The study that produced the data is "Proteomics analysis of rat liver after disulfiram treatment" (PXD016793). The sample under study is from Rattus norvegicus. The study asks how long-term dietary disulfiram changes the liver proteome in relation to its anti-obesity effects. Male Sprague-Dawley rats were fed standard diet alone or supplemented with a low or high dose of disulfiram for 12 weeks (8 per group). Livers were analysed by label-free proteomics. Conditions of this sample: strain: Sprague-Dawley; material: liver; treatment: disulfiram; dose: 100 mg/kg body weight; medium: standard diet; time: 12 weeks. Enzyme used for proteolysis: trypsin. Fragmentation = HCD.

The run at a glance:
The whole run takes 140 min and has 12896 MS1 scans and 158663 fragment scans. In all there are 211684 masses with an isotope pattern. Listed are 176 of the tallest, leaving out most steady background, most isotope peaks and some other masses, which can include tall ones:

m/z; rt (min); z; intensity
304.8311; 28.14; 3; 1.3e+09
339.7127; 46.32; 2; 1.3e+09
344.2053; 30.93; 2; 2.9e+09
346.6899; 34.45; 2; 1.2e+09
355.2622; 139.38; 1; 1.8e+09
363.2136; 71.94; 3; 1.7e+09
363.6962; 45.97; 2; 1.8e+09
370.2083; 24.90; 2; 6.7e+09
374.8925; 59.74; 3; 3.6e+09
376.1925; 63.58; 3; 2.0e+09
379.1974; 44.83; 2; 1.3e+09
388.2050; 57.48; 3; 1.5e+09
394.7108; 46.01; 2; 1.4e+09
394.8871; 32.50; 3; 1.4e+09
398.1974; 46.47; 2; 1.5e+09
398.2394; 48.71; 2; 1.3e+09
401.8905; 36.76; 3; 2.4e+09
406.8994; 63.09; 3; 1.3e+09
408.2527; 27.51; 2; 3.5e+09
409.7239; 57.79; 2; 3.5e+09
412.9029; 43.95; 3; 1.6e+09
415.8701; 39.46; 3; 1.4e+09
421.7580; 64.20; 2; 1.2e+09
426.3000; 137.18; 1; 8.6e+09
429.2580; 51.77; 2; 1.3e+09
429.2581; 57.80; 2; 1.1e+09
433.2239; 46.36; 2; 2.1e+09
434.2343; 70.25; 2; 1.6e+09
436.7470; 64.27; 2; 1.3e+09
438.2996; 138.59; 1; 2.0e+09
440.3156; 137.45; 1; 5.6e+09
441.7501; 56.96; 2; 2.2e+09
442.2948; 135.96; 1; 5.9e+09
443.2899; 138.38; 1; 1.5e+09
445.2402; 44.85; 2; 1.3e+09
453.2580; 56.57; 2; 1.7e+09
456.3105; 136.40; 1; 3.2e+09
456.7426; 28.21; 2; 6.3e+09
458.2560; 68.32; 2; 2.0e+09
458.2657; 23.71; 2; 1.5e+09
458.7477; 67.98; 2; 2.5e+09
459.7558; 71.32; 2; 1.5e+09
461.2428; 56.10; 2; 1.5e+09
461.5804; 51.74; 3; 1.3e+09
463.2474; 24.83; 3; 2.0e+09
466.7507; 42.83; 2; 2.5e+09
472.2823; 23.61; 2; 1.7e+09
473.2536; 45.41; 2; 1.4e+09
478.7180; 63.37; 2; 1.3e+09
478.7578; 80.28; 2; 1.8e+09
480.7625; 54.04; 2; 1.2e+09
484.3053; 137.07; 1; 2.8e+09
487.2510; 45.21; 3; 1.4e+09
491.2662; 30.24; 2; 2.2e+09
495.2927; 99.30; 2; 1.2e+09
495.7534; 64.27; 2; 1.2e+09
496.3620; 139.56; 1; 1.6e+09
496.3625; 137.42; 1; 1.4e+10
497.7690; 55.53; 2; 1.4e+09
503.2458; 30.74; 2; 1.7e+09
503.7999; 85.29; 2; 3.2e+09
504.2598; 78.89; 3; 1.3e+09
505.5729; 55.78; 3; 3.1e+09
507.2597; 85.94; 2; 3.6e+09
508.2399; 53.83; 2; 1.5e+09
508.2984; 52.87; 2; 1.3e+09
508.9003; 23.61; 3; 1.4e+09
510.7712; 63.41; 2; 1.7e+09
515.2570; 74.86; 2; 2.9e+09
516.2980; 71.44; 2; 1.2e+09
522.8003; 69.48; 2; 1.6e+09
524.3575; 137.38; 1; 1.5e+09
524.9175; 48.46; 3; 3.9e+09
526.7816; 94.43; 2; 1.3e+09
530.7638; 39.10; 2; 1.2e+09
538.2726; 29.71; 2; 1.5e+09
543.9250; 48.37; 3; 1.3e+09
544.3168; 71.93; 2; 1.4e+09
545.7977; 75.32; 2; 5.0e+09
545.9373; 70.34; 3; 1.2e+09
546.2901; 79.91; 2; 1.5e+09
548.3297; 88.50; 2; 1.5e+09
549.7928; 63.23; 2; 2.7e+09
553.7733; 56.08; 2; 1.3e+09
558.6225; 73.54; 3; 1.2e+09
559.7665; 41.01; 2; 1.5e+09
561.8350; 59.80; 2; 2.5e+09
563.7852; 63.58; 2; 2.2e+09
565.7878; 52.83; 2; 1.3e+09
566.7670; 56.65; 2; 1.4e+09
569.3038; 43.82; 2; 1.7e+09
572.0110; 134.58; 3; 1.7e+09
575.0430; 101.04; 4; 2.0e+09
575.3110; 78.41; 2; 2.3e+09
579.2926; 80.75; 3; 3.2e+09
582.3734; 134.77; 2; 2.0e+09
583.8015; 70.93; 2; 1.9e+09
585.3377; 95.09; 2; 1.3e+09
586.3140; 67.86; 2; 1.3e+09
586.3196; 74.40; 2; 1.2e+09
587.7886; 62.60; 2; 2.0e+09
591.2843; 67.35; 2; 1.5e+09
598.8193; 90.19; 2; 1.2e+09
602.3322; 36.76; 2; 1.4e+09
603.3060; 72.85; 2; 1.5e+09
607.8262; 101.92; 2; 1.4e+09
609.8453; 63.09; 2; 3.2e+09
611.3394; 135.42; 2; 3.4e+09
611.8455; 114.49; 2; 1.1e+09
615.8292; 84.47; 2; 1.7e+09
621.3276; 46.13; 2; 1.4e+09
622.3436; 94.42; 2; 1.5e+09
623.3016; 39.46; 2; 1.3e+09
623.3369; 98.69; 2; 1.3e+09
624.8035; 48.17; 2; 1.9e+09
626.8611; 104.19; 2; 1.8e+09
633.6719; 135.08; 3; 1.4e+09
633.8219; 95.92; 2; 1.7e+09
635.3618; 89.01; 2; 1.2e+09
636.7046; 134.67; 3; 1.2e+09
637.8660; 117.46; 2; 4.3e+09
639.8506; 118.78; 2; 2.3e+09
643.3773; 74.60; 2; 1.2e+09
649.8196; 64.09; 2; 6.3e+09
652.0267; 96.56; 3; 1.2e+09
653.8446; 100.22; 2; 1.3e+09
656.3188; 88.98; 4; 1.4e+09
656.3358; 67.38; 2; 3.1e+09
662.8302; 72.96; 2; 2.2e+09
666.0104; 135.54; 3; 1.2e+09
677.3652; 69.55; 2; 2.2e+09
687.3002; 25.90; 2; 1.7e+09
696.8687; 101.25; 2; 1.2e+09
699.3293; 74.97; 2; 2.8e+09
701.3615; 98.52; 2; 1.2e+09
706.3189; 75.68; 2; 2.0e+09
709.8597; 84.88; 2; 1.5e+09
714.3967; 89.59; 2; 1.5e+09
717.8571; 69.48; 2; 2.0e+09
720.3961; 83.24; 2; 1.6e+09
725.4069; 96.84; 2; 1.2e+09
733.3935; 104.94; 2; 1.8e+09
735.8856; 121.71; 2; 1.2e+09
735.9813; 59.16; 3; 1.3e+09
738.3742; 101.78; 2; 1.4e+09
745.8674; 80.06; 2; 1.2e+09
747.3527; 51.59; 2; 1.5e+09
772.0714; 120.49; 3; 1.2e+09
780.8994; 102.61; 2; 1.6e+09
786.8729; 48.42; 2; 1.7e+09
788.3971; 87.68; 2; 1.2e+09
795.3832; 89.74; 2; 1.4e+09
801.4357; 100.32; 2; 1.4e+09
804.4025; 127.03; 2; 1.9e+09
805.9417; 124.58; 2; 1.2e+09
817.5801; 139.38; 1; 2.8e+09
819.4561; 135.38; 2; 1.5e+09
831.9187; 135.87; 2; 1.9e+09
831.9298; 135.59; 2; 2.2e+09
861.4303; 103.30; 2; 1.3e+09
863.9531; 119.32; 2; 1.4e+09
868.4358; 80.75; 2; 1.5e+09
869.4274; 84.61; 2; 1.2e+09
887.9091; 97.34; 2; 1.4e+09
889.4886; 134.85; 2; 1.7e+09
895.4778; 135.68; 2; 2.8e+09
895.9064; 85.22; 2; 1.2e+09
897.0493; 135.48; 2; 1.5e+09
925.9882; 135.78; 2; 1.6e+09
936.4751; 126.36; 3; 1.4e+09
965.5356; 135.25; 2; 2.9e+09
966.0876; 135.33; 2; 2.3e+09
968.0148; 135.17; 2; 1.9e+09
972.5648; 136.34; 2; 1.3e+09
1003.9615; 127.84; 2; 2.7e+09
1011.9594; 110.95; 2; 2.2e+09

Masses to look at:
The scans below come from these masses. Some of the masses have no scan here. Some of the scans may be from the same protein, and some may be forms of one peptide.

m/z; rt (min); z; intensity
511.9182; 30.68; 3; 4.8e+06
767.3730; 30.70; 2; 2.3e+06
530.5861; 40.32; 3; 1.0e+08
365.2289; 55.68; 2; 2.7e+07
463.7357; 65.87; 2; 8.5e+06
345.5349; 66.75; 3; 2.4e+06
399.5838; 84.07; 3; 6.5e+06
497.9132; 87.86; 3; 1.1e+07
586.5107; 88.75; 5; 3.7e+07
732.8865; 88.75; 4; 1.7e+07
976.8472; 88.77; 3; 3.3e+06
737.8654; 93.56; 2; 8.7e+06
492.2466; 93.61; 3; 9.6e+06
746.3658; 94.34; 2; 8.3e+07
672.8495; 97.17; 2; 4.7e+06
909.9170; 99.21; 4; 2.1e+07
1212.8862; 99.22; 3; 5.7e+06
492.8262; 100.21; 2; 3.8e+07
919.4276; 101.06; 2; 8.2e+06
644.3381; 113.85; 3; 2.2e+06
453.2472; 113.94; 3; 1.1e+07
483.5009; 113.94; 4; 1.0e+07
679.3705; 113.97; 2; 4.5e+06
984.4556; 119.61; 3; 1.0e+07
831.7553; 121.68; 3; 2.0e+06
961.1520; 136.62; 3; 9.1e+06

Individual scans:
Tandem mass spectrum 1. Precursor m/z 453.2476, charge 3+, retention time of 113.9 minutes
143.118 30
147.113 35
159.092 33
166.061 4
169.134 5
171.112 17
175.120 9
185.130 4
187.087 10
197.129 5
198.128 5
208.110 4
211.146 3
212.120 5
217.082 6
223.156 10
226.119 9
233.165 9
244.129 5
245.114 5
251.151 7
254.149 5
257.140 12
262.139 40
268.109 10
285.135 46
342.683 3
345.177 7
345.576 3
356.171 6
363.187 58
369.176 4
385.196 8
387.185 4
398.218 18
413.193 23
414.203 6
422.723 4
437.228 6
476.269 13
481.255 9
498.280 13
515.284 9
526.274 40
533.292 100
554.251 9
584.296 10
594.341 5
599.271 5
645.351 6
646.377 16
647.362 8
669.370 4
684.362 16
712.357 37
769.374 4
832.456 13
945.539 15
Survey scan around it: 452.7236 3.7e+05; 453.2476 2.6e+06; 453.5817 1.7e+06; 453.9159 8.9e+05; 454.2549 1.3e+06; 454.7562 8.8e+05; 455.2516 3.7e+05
Candidates, best first:
  GAFHIWIGLTDK (confidence 99%)
Protein: Asialoglycoprotein receptor 2 (Asgr2, P08290)
Peak assignments: 533.292 [y5], 363.187 [y3], 285.135 [internal-FH], 526.274 [b5], 262.139 [y2], 712.357 [b6], 147.113 [y1], 159.092 [W immonium], 143.118 [internal-IG-CO], 413.193 [b4], 398.218 [internal-FHI], 171.112 [internal-IG], 646.377 [y6], 684.362 [a6], 945.539 [y8], 476.269 [y4], 832.456 [y7], 498.280 [b9++], 257.140 [internal-FH-CO], 584.296 [internal-FHIW], 223.156 [internal-HI-CO], 515.284 [y5-H2O], 385.196 [a4], 251.151 [internal-HI], 345.177 [y3-H2O], 217.082 [internal-TD], 437.228 [internal-HIW], 356.171 [internal-AFH], 244.129 [y2-H2O], 245.114 [y2-NH3], 387.185 [internal-GLTD]

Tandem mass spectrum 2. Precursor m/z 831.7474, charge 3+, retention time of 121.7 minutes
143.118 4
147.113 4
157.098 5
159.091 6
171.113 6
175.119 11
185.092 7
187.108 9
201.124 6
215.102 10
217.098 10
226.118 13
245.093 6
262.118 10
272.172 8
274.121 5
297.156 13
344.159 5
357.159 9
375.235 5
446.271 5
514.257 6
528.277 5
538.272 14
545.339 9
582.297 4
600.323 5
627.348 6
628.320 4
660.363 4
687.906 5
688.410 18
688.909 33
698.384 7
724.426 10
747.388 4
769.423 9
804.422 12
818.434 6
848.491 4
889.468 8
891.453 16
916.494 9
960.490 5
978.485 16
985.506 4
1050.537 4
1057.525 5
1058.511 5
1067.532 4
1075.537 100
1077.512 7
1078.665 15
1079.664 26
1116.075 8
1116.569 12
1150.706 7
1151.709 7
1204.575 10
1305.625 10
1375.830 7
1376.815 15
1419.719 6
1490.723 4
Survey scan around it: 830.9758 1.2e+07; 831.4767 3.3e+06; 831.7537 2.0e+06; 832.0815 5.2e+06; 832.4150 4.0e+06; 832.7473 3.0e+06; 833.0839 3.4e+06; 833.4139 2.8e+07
Candidates, best first:
  FNPSGC(cam)LLLASEKDAATLESNVR selected as M+1 (confidence 45%)
  FN(deam)PSGC(cam)LLLASEKDAATLESNVR (confidence 35%)
The extra dalton could be deamidation or an isotope peak.
Protein: FAD-dependent oxidoreductase domain-containing protein 1 (Foxred1, A6JYJ8)
Peak assignments (top candidate): 1075.537 [y10], 538.272 [y10++], 1116.569 [y21++ isotope], 175.119 [y1], 262.118 [b2], 889.468 [y8], 1116.075 [y21++], 245.093 [b2-NH3], 818.434 [y7], 1419.719 [y13], 1058.511 [y10-NH3], 1057.525 [y10-H2O], 1490.723 [y14], 1067.532 [y20++]

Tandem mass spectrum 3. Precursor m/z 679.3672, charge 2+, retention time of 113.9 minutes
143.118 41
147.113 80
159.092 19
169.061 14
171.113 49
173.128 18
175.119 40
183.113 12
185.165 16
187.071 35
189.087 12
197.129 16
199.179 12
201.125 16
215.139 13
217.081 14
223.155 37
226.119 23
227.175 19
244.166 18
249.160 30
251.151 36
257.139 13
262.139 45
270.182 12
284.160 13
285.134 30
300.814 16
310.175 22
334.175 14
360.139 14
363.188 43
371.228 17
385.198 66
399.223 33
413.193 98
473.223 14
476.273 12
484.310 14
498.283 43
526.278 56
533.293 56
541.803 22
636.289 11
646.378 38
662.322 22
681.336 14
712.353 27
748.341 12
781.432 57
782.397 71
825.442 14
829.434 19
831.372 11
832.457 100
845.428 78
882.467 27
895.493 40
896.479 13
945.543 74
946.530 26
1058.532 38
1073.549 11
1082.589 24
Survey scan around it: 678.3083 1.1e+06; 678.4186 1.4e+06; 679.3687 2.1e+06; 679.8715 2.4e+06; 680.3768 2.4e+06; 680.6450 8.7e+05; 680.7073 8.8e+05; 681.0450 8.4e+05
Same neutral mass as scan 1, at another charge and at about the same time. The peaks in common include that scan's y1, y2, y3, y4, y5, y6, y7 and y8.
Candidates, best first:
  GAFHIWIGLTDK (confidence 99%)
Protein: Asialoglycoprotein receptor 2 (Asgr2, P08290)
Peak assignments: 832.457 [y7], 413.193 [b4], 147.113 [y1], 945.543 [y8], 385.198 [a4], 533.293 [y5], 526.278 [b5], 262.139 [y2], 498.283 [b9++], 363.188 [y3], 646.378 [y6], 882.467 [b8], 712.353 [b6], 1082.589 [y9], 541.803 [y9++], 159.092 [W immonium], 825.442 [b7], 476.273 [y4]

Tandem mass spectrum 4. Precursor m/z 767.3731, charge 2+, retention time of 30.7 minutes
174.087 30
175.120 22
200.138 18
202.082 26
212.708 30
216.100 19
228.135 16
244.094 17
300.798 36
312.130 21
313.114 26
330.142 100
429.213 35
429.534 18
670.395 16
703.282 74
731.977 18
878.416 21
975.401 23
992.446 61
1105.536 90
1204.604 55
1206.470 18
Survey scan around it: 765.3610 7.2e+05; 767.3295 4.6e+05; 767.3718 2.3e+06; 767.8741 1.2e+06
Candidates, best first:
  NSQVLNDEETEKK (confidence 90%)
Protein: Transmembrane protein 176B (Tmem176b, Q925D4)
Peak assignments: 330.142 [b3], 1105.536 [y9], 992.446 [y8], 1204.604 [y10], 429.213 [b4], 174.087 [a2], 313.114 [b3-NH3], 202.082 [b2], 878.416 [y7], 312.130 [b3-H2O], 200.138 [internal-QV-CO], 228.135 [internal-QV]

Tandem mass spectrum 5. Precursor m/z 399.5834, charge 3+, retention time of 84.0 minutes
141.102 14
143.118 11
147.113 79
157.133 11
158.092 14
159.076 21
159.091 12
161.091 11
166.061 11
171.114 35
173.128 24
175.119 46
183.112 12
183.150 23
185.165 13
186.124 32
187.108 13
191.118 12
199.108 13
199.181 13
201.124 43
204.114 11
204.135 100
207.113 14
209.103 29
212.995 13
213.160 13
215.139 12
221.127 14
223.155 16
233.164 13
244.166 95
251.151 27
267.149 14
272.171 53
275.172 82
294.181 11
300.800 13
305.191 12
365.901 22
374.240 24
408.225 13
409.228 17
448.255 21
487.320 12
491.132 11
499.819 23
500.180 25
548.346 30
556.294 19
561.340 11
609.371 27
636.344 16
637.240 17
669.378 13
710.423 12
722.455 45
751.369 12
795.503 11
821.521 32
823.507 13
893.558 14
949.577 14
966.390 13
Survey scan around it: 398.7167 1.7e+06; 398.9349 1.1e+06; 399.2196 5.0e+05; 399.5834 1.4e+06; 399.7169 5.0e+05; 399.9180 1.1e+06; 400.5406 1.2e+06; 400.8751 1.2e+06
Candidates, best first:
  TPIRLELVAGK (confidence 99%)
Protein: RCG33529, isoform CRA_c (rCG_33529, A6HIL3)
Peak assignments: 204.135 [y2], 244.166 [y5++], 275.172 [y3], 147.113 [y1], 722.455 [internal-PIRLEL], 171.114 [a2], 186.124 [y2-H2O], 548.346 [y10++], 609.371 [internal-PIRLE], 374.240 [y4], 499.819 [y9++], 365.901 [y10+++], 187.108 [y2-NH3], 823.507 [b7], 199.108 [b2], 710.423 [b6], 487.320 [y5], 294.181 [b3-H2O]

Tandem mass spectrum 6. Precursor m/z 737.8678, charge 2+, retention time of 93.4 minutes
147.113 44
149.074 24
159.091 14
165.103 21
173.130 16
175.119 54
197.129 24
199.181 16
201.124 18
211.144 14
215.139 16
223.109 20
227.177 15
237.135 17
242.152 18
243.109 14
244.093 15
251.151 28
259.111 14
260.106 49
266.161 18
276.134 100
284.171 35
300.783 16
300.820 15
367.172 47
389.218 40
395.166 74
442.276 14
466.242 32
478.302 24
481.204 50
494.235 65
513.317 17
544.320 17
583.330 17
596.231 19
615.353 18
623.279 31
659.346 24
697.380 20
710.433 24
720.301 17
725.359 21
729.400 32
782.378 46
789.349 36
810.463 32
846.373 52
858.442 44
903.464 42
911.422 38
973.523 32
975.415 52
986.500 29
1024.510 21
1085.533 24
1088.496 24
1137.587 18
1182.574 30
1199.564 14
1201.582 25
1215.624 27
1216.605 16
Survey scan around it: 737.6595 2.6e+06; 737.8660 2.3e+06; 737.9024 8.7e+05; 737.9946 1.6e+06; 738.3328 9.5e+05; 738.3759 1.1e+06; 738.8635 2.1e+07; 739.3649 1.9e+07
Candidates, best first:
  MQNQYLNWLHK (confidence 90%)
Protein: Arylacetamide deacetylase (Aadac, Q9QZH8)
Peak assignments: 260.106 [b2], 147.113 [y1], 284.171 [y2], 810.463 [y6], 973.523 [y7], 1215.624 [y9], 697.380 [y5], 266.161 [y2-H2O], 583.330 [y4], 159.091 [W immonium]

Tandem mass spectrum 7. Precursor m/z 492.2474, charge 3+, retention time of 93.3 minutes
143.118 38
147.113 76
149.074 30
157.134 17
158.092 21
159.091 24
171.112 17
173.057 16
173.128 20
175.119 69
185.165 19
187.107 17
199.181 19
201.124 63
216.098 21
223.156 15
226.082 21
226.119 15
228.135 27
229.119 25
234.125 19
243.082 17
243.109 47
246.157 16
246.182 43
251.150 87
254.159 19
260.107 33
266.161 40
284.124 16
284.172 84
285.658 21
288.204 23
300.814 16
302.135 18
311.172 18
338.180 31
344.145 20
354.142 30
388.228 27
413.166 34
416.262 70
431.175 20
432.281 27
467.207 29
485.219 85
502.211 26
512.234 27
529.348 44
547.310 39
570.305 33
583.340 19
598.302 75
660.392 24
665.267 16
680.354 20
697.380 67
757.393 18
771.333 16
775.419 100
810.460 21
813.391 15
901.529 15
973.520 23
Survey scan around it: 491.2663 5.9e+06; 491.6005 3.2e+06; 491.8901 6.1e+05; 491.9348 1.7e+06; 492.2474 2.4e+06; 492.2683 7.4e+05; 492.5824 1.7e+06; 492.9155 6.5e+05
The same neutral mass as scan 6, at another charge and at about the same time. Shared peaks include scan 6's b2, y1, y2, y4, y5, y6 and y7.
Candidates, best first:
  MQNQYLNWLHK (confidence 99%)
Protein: Arylacetamide deacetylase (Aadac, Q9QZH8)
Peak assignments: 284.172 [y2], 147.113 [y1], 697.380 [y5], 266.161 [y2-H2O], 260.107 [b2], 502.211 [b4], 159.091 [W immonium], 973.520 [y7], 810.460 [y6], 680.354 [y5-NH3], 583.340 [y4], 243.082 [b2-NH3], 665.267 [b5]
Likely interfering peptide: LHSM(ox)IVDLDSVVK (3+), giving 246.182 [y2], 251.150 [b2], 338.180 [b3], 432.281 [y4], 485.219 [b4], 547.310 [y5], 598.302 [b5], 660.392 [y6], 775.419 [y7]

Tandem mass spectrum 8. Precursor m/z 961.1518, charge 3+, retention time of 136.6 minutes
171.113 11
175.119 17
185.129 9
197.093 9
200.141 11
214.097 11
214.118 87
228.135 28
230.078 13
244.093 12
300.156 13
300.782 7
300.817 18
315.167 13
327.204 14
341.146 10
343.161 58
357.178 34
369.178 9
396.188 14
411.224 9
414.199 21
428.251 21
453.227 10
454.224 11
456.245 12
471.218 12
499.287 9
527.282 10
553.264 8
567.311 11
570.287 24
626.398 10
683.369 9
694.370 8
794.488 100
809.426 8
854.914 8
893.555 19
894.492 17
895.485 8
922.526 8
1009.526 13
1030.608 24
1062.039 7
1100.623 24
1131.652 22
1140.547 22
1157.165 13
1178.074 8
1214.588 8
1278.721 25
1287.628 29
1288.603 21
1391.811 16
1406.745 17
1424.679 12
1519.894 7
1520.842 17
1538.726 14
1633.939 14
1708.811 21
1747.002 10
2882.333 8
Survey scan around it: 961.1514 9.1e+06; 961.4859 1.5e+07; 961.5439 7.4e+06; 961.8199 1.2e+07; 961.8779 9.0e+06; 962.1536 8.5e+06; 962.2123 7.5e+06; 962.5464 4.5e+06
Candidates, best first:
  LGGDLASFGELLGLNHFMDTVQLFMR (confidence 99%)
Protein: Arylacetamide deacetylase (Aadac, Q9QZH8)
Peak assignments: 343.161 [b4], 357.178 [internal-GDLA], 1287.628 [y10], 228.135 [b3], 1140.547 [y9], 1708.811 [y14], 428.251 [a5], 175.119 [y1], 894.492 [y7], 1538.726 [y12], 230.078 [internal-GGD], 1009.526 [y8], 315.167 [a4], 300.156 [internal-DLA], 1424.679 [y11], 456.245 [b5], 171.113 [b2], 200.141 [a3], 527.282 [b6], 453.227 [y3], 499.287 [a6], 854.914 [y14++], 694.370 [y5], 1178.074 [y20++]

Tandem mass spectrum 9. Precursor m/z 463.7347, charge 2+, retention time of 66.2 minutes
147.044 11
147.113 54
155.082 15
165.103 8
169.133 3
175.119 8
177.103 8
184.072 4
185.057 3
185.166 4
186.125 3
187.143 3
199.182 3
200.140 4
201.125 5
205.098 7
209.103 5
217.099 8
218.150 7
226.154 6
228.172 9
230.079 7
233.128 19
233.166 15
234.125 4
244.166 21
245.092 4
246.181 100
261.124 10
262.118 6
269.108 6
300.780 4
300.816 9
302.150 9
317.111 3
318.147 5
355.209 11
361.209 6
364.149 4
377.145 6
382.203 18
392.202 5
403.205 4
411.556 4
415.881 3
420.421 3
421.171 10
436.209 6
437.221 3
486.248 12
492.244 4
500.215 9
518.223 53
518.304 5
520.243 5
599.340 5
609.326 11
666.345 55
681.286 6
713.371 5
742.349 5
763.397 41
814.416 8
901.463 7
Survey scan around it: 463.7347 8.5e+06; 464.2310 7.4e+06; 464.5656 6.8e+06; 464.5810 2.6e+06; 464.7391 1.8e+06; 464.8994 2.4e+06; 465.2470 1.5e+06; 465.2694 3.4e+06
Candidates, best first:
  YPGFTDVK (confidence 99%)
Protein: Arylacetamide deacetylase (Aadac, Q9QZH8)
Peak assignments: 246.181 [y2], 666.345 [y6], 147.113 [y1], 518.223 [internal-PGFTD], 763.397 [y7], 233.128 [a2], 382.203 [y7++], 155.082 [internal-PG], 609.326 [y5], 421.171 [internal-GFTD], 261.124 [b2], 228.172 [y2-H2O], 302.150 [internal-PGF], 177.103 [internal-GF-CO], 205.098 [internal-GF], 681.286 [b6], 361.209 [y3], 318.147 [b3], 364.149 [internal-FTD]

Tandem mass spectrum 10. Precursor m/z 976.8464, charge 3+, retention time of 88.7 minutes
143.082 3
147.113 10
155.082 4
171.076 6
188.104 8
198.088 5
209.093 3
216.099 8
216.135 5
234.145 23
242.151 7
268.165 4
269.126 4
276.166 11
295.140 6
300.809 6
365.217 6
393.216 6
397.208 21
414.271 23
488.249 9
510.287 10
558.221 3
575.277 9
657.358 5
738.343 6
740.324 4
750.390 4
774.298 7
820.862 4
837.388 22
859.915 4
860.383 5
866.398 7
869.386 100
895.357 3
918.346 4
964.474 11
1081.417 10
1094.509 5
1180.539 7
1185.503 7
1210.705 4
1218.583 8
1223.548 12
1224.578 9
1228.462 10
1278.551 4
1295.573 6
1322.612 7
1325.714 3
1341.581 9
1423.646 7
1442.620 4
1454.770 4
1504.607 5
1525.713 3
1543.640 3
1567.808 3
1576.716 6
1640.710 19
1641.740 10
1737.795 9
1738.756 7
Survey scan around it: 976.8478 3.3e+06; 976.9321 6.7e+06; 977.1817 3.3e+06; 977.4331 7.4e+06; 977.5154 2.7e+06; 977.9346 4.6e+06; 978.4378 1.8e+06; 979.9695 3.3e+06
Candidates, best first:
  LQNTGVHVTHHHIEDGFHGALTLPGLK (confidence 90%)
Protein: Arylacetamide deacetylase (Aadac, Q9QZH8)
Peak assignments: 414.271 [y4], 147.113 [y1], 242.151 [b2], 1094.509 [b20++], 750.390 [b7], 1454.770 [y14], 859.915 [b15++], 1210.705 [y12], 1325.714 [y13]
Likely interfering peptide: NTPPTM(ox)DTDGSYFLYSK (2+), giving 216.099 [b2], 234.145 [y2], 397.208 [y3], 657.358 [y5], 964.474 [y8], 1295.573 [y11], 1442.620 [y12], 1640.710 [y14]

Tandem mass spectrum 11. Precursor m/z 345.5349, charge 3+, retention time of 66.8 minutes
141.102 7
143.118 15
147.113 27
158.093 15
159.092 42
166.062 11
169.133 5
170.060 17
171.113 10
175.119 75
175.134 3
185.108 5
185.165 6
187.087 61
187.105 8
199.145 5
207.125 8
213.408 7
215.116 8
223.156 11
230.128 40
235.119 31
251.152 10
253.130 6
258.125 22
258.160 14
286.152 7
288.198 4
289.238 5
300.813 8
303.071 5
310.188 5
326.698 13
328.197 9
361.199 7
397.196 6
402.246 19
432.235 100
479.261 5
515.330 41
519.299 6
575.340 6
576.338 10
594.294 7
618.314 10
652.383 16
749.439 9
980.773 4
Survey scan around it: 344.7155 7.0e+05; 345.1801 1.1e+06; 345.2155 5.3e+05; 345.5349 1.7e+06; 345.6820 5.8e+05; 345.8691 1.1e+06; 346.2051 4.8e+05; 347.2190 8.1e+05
Candidates, best first:
  VWPHLVQR (confidence 99%)
Protein: FAD-dependent oxidoreductase domain-containing protein 1 (Foxred1, A6JYJ8)
Peak assignments: 175.119 [y1], 159.092 [W immonium], 515.330 [y4], 402.246 [y3], 652.383 [y5], 158.093 [y1-NH3], 258.160 [a2], 326.698 [y5++], 749.439 [y6], 286.152 [b2]

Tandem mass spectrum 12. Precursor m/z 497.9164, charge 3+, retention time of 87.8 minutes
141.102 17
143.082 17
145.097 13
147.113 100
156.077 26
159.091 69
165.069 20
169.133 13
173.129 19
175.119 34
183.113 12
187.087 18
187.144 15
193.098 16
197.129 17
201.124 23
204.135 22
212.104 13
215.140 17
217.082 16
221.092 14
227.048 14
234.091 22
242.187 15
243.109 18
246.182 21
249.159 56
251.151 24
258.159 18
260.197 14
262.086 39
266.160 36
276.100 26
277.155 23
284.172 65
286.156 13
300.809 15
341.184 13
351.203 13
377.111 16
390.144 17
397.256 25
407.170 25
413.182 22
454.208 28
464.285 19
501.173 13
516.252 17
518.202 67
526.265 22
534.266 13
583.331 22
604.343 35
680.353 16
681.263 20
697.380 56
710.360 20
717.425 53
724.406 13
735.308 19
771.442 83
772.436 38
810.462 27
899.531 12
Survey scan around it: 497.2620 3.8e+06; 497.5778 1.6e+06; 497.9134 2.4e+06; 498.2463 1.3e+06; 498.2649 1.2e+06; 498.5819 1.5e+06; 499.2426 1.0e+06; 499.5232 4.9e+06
Candidates, best first:
  M(ox)QNQYLNWLHK selected as M+1 (confidence 90%)
Protein: Arylacetamide deacetylase (Aadac, Q9QZH8)
Peak assignments: 147.113 [y1], 159.091 [W immonium], 518.202 [b4], 284.172 [y2], 697.380 [y5], 266.160 [y2-H2O], 454.208 [b4-CH4SO], 810.462 [y6], 276.100 [b2], 397.256 [y3], 583.331 [y4], 681.263 [b5], 390.144 [b3], 680.353 [y5-NH3], 501.173 [b4-NH3], 212.104 [b2-CH4SO]

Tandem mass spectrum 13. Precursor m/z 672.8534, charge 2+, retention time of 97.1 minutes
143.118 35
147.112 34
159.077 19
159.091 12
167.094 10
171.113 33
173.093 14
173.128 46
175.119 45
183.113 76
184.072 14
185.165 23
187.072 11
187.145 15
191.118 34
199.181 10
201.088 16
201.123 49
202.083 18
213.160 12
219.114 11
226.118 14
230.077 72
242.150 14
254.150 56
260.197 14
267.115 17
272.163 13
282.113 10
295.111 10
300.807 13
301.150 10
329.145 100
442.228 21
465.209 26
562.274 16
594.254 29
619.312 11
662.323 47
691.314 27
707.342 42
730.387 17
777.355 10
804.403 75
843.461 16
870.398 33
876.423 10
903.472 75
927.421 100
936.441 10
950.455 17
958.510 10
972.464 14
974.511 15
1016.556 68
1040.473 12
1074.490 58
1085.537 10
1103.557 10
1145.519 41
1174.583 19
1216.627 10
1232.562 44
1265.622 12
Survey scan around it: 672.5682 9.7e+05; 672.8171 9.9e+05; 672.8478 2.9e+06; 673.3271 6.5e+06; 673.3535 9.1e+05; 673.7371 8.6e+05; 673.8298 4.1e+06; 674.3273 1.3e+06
Candidates, best first:
  AVAEMILEGHFK (confidence 90%)
Protein: FAD-dependent oxidoreductase domain-containing protein 1 (Foxred1, A6JYJ8)
Peak assignments: 143.118 [a2], 147.112 [y1], 171.113 [b2], 1174.583 [y10], 730.387 [y6], 843.461 [y7], 974.511 [y8], 242.150 [b3], 1085.537 [y9-H2O], 1103.557 [y9]
Likely interfering peptide: ISAFGYLEC(cam)SAK (2+), giving 201.123 [b2], 272.163 [b3], 465.209 [y4], 594.254 [y5], 707.342 [y6], 870.398 [y7], 927.421 [y8], 1074.490 [y9], 1232.562 [y11]

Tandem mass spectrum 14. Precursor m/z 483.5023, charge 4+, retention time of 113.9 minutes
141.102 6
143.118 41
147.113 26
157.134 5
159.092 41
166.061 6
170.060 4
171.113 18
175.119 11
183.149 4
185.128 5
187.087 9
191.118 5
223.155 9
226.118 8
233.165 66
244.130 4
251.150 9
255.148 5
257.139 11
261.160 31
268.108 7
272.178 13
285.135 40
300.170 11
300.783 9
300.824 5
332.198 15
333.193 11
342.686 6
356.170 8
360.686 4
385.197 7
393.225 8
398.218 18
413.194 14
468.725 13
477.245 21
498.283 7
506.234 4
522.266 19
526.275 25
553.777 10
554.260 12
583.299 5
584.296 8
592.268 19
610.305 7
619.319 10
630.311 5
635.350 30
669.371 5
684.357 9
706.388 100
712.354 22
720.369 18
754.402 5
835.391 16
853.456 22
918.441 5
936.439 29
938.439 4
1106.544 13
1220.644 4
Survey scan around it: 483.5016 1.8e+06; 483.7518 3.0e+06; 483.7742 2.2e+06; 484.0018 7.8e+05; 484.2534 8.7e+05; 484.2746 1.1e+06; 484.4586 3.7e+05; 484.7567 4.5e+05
Compared with scan 1, this peptide measures about 573.26 Da heavier. Recurring here: scan 1's b4, b5, b6, b9++ and y1. Shifted by that mass: scan 1's y2 to 835.391 (y7 here), y3 to 936.439 (y8 here), y5 to 1106.544 (y10 here).
Candidates, best first:
  GAFHIWIGLTDKDGSWK (confidence 99%)
Protein: Asialoglycoprotein receptor 2 (Asgr2, P08290)
Peak assignments: 159.092 [W immonium], 936.439 [y8], 147.113 [y1], 526.275 [b5], 712.354 [b6], 477.245 [y4], 592.268 [y5], 398.218 [internal-FHI], 720.369 [y6], 835.391 [y7], 413.194 [b4], 1106.544 [y10], 468.725 [y8++], 333.193 [y2], 553.777 [y10++], 684.357 [a6], 584.296 [internal-FHIW], 356.170 [internal-AFH], 498.283 [b9++], 385.197 [a4], 918.441 [y8-H2O], 360.686 [y6++]
Likely interfering peptide: LFALEFAR (2+), giving 175.119 [y1], 261.160 [b2], 332.198 [b3], 393.225 [y3], 522.266 [y4], 635.350 [y5], 706.388 [y6], 853.456 [y7]

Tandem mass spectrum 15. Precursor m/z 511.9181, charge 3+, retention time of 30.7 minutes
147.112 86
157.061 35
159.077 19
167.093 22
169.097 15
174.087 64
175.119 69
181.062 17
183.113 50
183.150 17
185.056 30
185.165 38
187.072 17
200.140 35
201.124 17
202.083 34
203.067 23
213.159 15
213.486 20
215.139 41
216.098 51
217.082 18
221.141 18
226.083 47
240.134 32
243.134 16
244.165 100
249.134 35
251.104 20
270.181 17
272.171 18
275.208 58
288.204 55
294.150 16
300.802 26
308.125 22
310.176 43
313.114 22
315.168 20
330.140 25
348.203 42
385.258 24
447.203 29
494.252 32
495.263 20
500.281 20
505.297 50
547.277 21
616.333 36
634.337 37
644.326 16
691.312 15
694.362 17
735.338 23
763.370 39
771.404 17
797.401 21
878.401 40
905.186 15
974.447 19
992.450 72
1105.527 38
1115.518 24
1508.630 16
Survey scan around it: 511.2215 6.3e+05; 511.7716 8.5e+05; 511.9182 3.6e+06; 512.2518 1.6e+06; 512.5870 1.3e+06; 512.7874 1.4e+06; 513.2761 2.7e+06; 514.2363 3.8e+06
The same neutral mass as scan 4, in a different charge state and at about the same time. Shared peaks include that scan's b2, b3, y7, y8 and y9.
Candidates, best first:
  NSQVLNDEETEKK (confidence 99%)
Protein: Transmembrane protein 176B (Tmem176b, Q925D4)
Peak assignments: 147.112 [y1], 992.450 [y8], 174.087 [a2], 275.208 [y2], 505.297 [y4], 878.401 [y7], 763.370 [y6], 1105.527 [y9], 634.337 [y5], 616.333 [y5-H2O], 202.083 [b2], 185.056 [b2-NH3], 330.140 [b3], 313.114 [b3-NH3], 315.168 [internal-SQV], 974.447 [y8-H2O]

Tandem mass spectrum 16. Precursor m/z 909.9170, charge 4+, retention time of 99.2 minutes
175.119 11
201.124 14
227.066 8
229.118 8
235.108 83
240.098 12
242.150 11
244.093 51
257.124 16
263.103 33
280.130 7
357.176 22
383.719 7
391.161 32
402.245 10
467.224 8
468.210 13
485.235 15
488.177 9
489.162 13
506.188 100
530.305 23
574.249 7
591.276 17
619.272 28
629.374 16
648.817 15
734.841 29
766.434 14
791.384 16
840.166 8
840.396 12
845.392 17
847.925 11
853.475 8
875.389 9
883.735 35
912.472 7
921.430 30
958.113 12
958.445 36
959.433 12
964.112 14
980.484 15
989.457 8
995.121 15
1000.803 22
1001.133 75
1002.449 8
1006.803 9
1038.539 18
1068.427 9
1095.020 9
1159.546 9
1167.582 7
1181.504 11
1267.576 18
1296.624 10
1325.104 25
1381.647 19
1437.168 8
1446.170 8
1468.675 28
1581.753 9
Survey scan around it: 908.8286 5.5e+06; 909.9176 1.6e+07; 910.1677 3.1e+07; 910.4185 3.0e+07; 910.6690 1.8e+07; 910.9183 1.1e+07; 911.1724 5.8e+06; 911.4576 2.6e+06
Candidates, best first:
  DFQDIQQLDSEENDHQLIGDEEQGSHVQNLR (confidence 99%)
Protein: Asialoglycoprotein receptor 2 (Asgr2, P08290)
Peak assignments: 506.188 [b4], 235.108 [a2], 244.093 [internal-QD], 883.735 [y23+++], 263.103 [b2], 391.161 [b3], 921.430 [y24+++], 734.841 [y13++], 1468.675 [y13], 619.272 [b5], 530.305 [y4], 357.176 [internal-QDI], 1038.539 [y9], 1267.576 [y22++], 845.392 [y22+++], 591.276 [a5], 791.384 [y14++], 629.374 [y5], 257.124 [internal-QQ], 980.484 [y17++], 648.817 [y11++], 485.235 [internal-QDIQ], 201.124 [internal-DI-CO], 766.434 [y6], 964.112 [y25+++], 489.162 [b4-NH3], 847.925 [y15++], 175.119 [y1], 242.150 [internal-IQ], 1296.624 [y11], 402.245 [y3], 1006.803 [y26+++], 1159.546 [y20++], 488.177 [b4-H2O], 875.389 [b7], 1581.753 [y14], 1095.020 [y19++], 229.118 [internal-DI], 1167.582 [y10], 383.719 [y6++]

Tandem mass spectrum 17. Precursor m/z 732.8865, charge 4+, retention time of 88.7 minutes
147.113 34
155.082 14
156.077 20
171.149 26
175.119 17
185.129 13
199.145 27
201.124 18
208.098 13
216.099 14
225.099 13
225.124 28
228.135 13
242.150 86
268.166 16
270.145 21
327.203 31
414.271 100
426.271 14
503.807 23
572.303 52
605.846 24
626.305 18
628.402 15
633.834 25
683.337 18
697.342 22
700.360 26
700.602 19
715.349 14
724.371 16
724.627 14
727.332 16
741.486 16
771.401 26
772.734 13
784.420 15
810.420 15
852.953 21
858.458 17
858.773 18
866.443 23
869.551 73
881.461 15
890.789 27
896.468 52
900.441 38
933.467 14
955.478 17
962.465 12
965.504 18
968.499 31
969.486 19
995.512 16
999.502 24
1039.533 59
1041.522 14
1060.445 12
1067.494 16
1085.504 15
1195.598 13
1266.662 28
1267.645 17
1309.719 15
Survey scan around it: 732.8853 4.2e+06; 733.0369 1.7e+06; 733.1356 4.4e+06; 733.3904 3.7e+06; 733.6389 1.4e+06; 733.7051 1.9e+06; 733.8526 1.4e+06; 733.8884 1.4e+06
Same neutral mass as scan 10, in a different charge state and at about the same time. Recurring here: scan 10's b2, y1 and y4.
Candidates, best first:
  LQNTGVHVTHHHIEDGFHGALTLPGLK (confidence 90%)
Protein: Arylacetamide deacetylase (Aadac, Q9QZH8)
Peak assignments: 414.271 [y4], 242.150 [b2], 869.551 [y9], 896.468 [y25+++], 147.113 [y1], 225.124 [b2-NH3], 605.846 [y12++], 503.807 [y10++], 852.953 [y16++], 858.458 [y24+++], 741.486 [y7], 268.166 [internal-LPG], 1085.504 [b20-H2O++], 628.402 [y6], 784.420 [y15++], 933.467 [b9-NH3], 426.271 [y9-H2O++], 772.734 [y21+++]
Likely interfering peptide: SSLATMAHAQSLVEAQPNVDK (3+), giving 572.303 [y5], 700.360 [y6], 771.401 [y7], 900.441 [y8]

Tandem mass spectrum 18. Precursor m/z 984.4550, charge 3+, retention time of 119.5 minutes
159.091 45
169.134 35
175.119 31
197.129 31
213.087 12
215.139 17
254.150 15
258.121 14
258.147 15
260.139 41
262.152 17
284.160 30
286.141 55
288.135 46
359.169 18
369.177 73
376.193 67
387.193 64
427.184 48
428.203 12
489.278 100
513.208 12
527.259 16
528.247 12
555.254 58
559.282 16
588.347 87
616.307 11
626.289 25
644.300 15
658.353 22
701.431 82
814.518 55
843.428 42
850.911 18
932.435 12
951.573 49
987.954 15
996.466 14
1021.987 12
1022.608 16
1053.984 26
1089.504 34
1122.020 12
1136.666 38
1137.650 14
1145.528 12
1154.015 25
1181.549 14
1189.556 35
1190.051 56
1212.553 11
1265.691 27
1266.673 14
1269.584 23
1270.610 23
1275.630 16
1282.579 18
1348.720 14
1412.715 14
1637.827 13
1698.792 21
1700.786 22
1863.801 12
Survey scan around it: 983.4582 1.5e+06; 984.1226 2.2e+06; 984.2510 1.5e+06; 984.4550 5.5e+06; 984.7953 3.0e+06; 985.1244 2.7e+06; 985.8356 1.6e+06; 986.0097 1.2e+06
Candidates, best first:
  DGLTWAEADQYC(cam)QM(ox)ENAHLLVINSR selected as M+1 (confidence 99%)
Protein: Asialoglycoprotein receptor 2 (Asgr2, P08290)
Peak assignments: 489.278 [y4], 588.347 [y5], 701.431 [y6], 369.177 [b4-H2O], 376.193 [y3], 387.193 [b4], 555.254 [b5-H2O], 1190.051 [y20++ isotope], 814.518 [y7], 286.141 [b3], 951.573 [y8], 288.135 [internal-TW], 159.091 [W immonium], 260.139 [internal-TW-CO], 1136.666 [y10], 1189.556 [y20++], 1089.504 [y18++], 197.129 [internal-LT-H2O], 175.119 [y1], 1265.691 [y11], 1053.984 [y17++], 1154.015 [y19++], 626.289 [b6-H2O], 359.169 [y3-NH3], 850.911 [y14++], 1282.579 [y21++], 262.152 [y2], 215.139 [internal-LT], 1022.608 [y9], 258.147 [a3], 644.300 [b6], 987.954 [y16-NH3++], 258.121 [internal-WA], 1412.715 [y12], 996.466 [y16++], 1122.020 [y19-CH4SO++], 1021.987 [y17-CH4SO++], 932.435 [y15++], 1145.528 [y19-NH3++], 616.307 [a6]

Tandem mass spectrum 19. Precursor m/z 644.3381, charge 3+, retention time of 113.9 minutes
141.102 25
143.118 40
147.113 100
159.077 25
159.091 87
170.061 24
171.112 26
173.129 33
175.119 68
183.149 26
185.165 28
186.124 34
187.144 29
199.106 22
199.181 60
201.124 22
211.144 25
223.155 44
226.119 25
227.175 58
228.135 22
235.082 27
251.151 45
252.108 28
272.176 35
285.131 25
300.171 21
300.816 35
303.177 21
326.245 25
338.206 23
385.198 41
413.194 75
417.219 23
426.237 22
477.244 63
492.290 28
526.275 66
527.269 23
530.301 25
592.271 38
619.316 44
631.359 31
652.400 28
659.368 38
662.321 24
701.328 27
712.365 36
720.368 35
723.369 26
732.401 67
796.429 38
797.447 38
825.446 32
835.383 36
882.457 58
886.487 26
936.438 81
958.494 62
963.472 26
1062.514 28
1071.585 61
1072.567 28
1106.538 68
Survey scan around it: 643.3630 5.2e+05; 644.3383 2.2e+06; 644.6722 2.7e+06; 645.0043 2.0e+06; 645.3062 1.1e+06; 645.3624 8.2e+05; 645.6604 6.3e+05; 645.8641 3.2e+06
Same neutral mass as scan 14, at another charge and at about the same time. The peaks in common include that scan's b6, y1, y4, y5, y6, y7, y8 and y10.
Candidates, best first:
  GAFHIWIGLTDKDGSWK (confidence 90%)
Protein: Asialoglycoprotein receptor 2 (Asgr2, P08290)
Peak assignments: 147.113 [y1], 159.091 [W immonium], 936.438 [y8], 413.194 [b4], 1106.538 [y10], 526.275 [b5], 477.244 [y4], 882.457 [b8], 385.198 [a4], 592.271 [y5], 797.447 [a7], 712.365 [b6], 835.383 [y7], 720.368 [y6], 825.446 [b7]

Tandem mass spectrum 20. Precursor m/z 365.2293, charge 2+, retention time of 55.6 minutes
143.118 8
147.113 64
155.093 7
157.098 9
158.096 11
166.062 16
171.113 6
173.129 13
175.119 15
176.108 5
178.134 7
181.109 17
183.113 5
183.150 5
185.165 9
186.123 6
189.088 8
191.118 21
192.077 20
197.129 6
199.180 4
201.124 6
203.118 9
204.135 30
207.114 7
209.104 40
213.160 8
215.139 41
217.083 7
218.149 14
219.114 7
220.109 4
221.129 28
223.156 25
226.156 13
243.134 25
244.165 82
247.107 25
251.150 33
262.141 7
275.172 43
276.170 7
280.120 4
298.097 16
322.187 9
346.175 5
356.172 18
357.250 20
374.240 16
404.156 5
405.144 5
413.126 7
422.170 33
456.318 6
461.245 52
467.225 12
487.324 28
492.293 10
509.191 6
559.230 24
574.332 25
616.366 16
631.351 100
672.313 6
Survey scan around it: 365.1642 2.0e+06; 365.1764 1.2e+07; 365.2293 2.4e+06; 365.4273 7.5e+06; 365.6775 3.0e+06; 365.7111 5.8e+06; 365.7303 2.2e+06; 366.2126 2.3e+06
Relative to scan 5, the neutral mass is about 467.28 Da lighter. The peaks in common include scan 5's y1, y2, y3, y4, y5 and y5++. Moved by the same mass: scan 5's b6 to 243.134 (b2 here).
Candidates, best first:
  LELVAGK (confidence 99%)
Protein: RCG33529, isoform CRA_c (rCG_33529, A6HIL3)
Peak assignments: 244.165 [y5++], 147.113 [y1], 275.172 [y3], 215.139 [a2], 204.135 [y2], 487.324 [y5], 243.134 [b2], 374.240 [y4], 616.366 [y6], 186.123 [y2-H2O]

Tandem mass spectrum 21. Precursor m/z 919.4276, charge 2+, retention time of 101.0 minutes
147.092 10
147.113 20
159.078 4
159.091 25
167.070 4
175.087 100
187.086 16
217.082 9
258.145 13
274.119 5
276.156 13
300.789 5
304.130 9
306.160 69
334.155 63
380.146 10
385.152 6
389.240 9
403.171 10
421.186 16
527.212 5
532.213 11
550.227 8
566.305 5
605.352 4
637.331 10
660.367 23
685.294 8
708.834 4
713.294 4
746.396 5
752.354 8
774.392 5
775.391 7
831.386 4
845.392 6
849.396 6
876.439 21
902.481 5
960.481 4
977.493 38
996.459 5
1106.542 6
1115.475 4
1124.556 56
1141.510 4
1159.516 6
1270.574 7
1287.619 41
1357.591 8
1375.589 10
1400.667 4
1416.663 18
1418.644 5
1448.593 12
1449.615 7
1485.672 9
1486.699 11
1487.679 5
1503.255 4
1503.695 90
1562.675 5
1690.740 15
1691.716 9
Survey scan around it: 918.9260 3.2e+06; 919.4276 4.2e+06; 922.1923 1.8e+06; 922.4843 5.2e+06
Candidates, best first:
  FWSEYFTTDRDLEK selected as M+1 (confidence 99%)
Protein: Arylacetamide deacetylase (Aadac, Q9QZH8)
Peak assignments: 1503.695 [y12], 306.160 [a2], 334.155 [b2], 1124.556 [y9], 1287.619 [y10], 977.493 [y8], 159.091 [W immonium], 660.367 [y5], 876.439 [y7], 147.113 [y1], 1416.663 [y11], 421.186 [b3], 1690.740 [b13], 258.145 [y2-H2O], 276.156 [y2], 532.213 [b4-H2O], 380.146 [internal-SEY], 1485.672 [y12-H2O], 217.082 [internal-SE], 389.240 [y3], 550.227 [b4], 752.354 [y12++], 685.294 [a5], 775.391 [y6], 845.392 [y13++], 1106.542 [y9-H2O], 274.119 [internal-WS], 527.212 [internal-SEYF], 713.294 [b5], 708.834 [y11++]

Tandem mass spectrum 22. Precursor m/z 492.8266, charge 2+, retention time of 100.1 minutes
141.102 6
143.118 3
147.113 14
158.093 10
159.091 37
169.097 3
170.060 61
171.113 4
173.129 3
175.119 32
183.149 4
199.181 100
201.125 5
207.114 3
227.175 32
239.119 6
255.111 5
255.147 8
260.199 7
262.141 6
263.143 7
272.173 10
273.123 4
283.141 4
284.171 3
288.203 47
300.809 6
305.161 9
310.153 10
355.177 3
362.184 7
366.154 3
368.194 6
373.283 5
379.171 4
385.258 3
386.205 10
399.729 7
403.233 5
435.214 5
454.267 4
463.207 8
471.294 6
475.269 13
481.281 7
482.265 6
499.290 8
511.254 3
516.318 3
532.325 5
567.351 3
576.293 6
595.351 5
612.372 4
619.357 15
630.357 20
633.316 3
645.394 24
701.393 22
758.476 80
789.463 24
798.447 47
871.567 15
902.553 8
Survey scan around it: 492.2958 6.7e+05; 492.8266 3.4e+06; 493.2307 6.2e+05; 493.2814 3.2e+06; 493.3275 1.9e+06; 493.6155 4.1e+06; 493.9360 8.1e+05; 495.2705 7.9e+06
Candidates, best first:
  IILGNTLLK (confidence 80%)
Protein: Arylacetamide deacetylase (Aadac, Q9QZH8), if the peptide is right
Peak assignments: 199.181 [a2], 758.476 [y7], 227.175 [b2], 645.394 [y6], 871.567 [y8], 147.113 [y1], 386.205 [internal-LGNT], 260.199 [y2], 373.283 [y3], 595.351 [b6-NH3], 612.372 [b6]
Likely interfering peptide: LPNNHIGISFIPR (3+), giving 175.119 [y1], 272.173 [y2], 385.258 [y3], 532.325 [y4], 576.293 [b5], 619.357 [y5], 789.463 [y7], 902.553 [y8]

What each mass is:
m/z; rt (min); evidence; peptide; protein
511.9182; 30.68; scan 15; NSQVLNDEETEKK; Tmem176b
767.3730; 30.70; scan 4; NSQVLNDEETEKK; Tmem176b
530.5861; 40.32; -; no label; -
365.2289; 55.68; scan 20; LELVAGK; RCG33529, isoform CRA_c (A6HIL3)
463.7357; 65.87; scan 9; YPGFTDVK; Aadac
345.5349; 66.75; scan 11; VWPHLVQR; Foxred1
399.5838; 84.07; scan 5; TPIRLELVAGK; RCG33529, isoform CRA_c (A6HIL3)
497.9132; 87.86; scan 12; M(ox)QNQYLNWLHK selected as M+1; Aadac
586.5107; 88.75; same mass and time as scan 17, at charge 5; LQNTGVHVTHHHIEDGFHGALTLPGLK; Aadac
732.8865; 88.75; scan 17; LQNTGVHVTHHHIEDGFHGALTLPGLK; Aadac
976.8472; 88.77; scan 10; LQNTGVHVTHHHIEDGFHGALTLPGLK; Aadac
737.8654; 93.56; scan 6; MQNQYLNWLHK; Aadac
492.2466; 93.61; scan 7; MQNQYLNWLHK; Aadac
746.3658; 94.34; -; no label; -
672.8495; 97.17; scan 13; AVAEMILEGHFK; Foxred1
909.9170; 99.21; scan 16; DFQDIQQLDSEENDHQLIGDEEQGSHVQNLR; Asgr2
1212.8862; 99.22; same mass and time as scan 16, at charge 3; DFQDIQQLDSEENDHQLIGDEEQGSHVQNLR; Asgr2
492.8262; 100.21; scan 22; IILGNTLLK (uncertain); Aadac, if the peptide is right
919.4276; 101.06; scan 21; FWSEYFTTDRDLEK selected as M+1; Aadac
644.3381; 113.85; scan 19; GAFHIWIGLTDKDGSWK; Asgr2
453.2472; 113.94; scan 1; GAFHIWIGLTDK; Asgr2
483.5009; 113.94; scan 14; GAFHIWIGLTDKDGSWK; Asgr2
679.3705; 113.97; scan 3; GAFHIWIGLTDK; Asgr2
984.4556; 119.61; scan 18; DGLTWAEADQYC(cam)QM(ox)ENAHLLVINSR selected as M+1; Asgr2
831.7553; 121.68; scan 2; FNPSGC(cam)LLLASEKDAATLESNVR selected as M+1 (uncertain); Foxred1
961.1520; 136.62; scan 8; LGGDLASFGELLGLNHFMDTVQLFMR; Aadac

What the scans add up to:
- Scans 1, 3, 14, 16, 18 and 19: 4 peptides of Asialoglycoprotein receptor 2 (Asgr2, P08290). These scans cover residues 4-34, 187-211 and 222-238 of its 301 residues.
- Scans 2, 11 and 13: 3 peptides of FAD-dependent oxidoreductase domain-containing protein 1 (Foxred1, A6JYJ8). These scans cover residues 155-177, 388-395 and 452-463 of its 487 residues.
- Scans 5 and 20: 2 peptides of RCG33529, isoform CRA_c (rCG_33529, A6HIL3). These scans cover residues 55-65 of its 137 residues.
- Scans 6, 7, 8, 9, 10, 12, 17 and 21: 5 peptides of Arylacetamide deacetylase (Aadac, Q9QZH8). These scans cover residues 41-66, 248-261, 310-317, 355-381 and 386-396 of its 398 residues. Scan 22 may belong here too.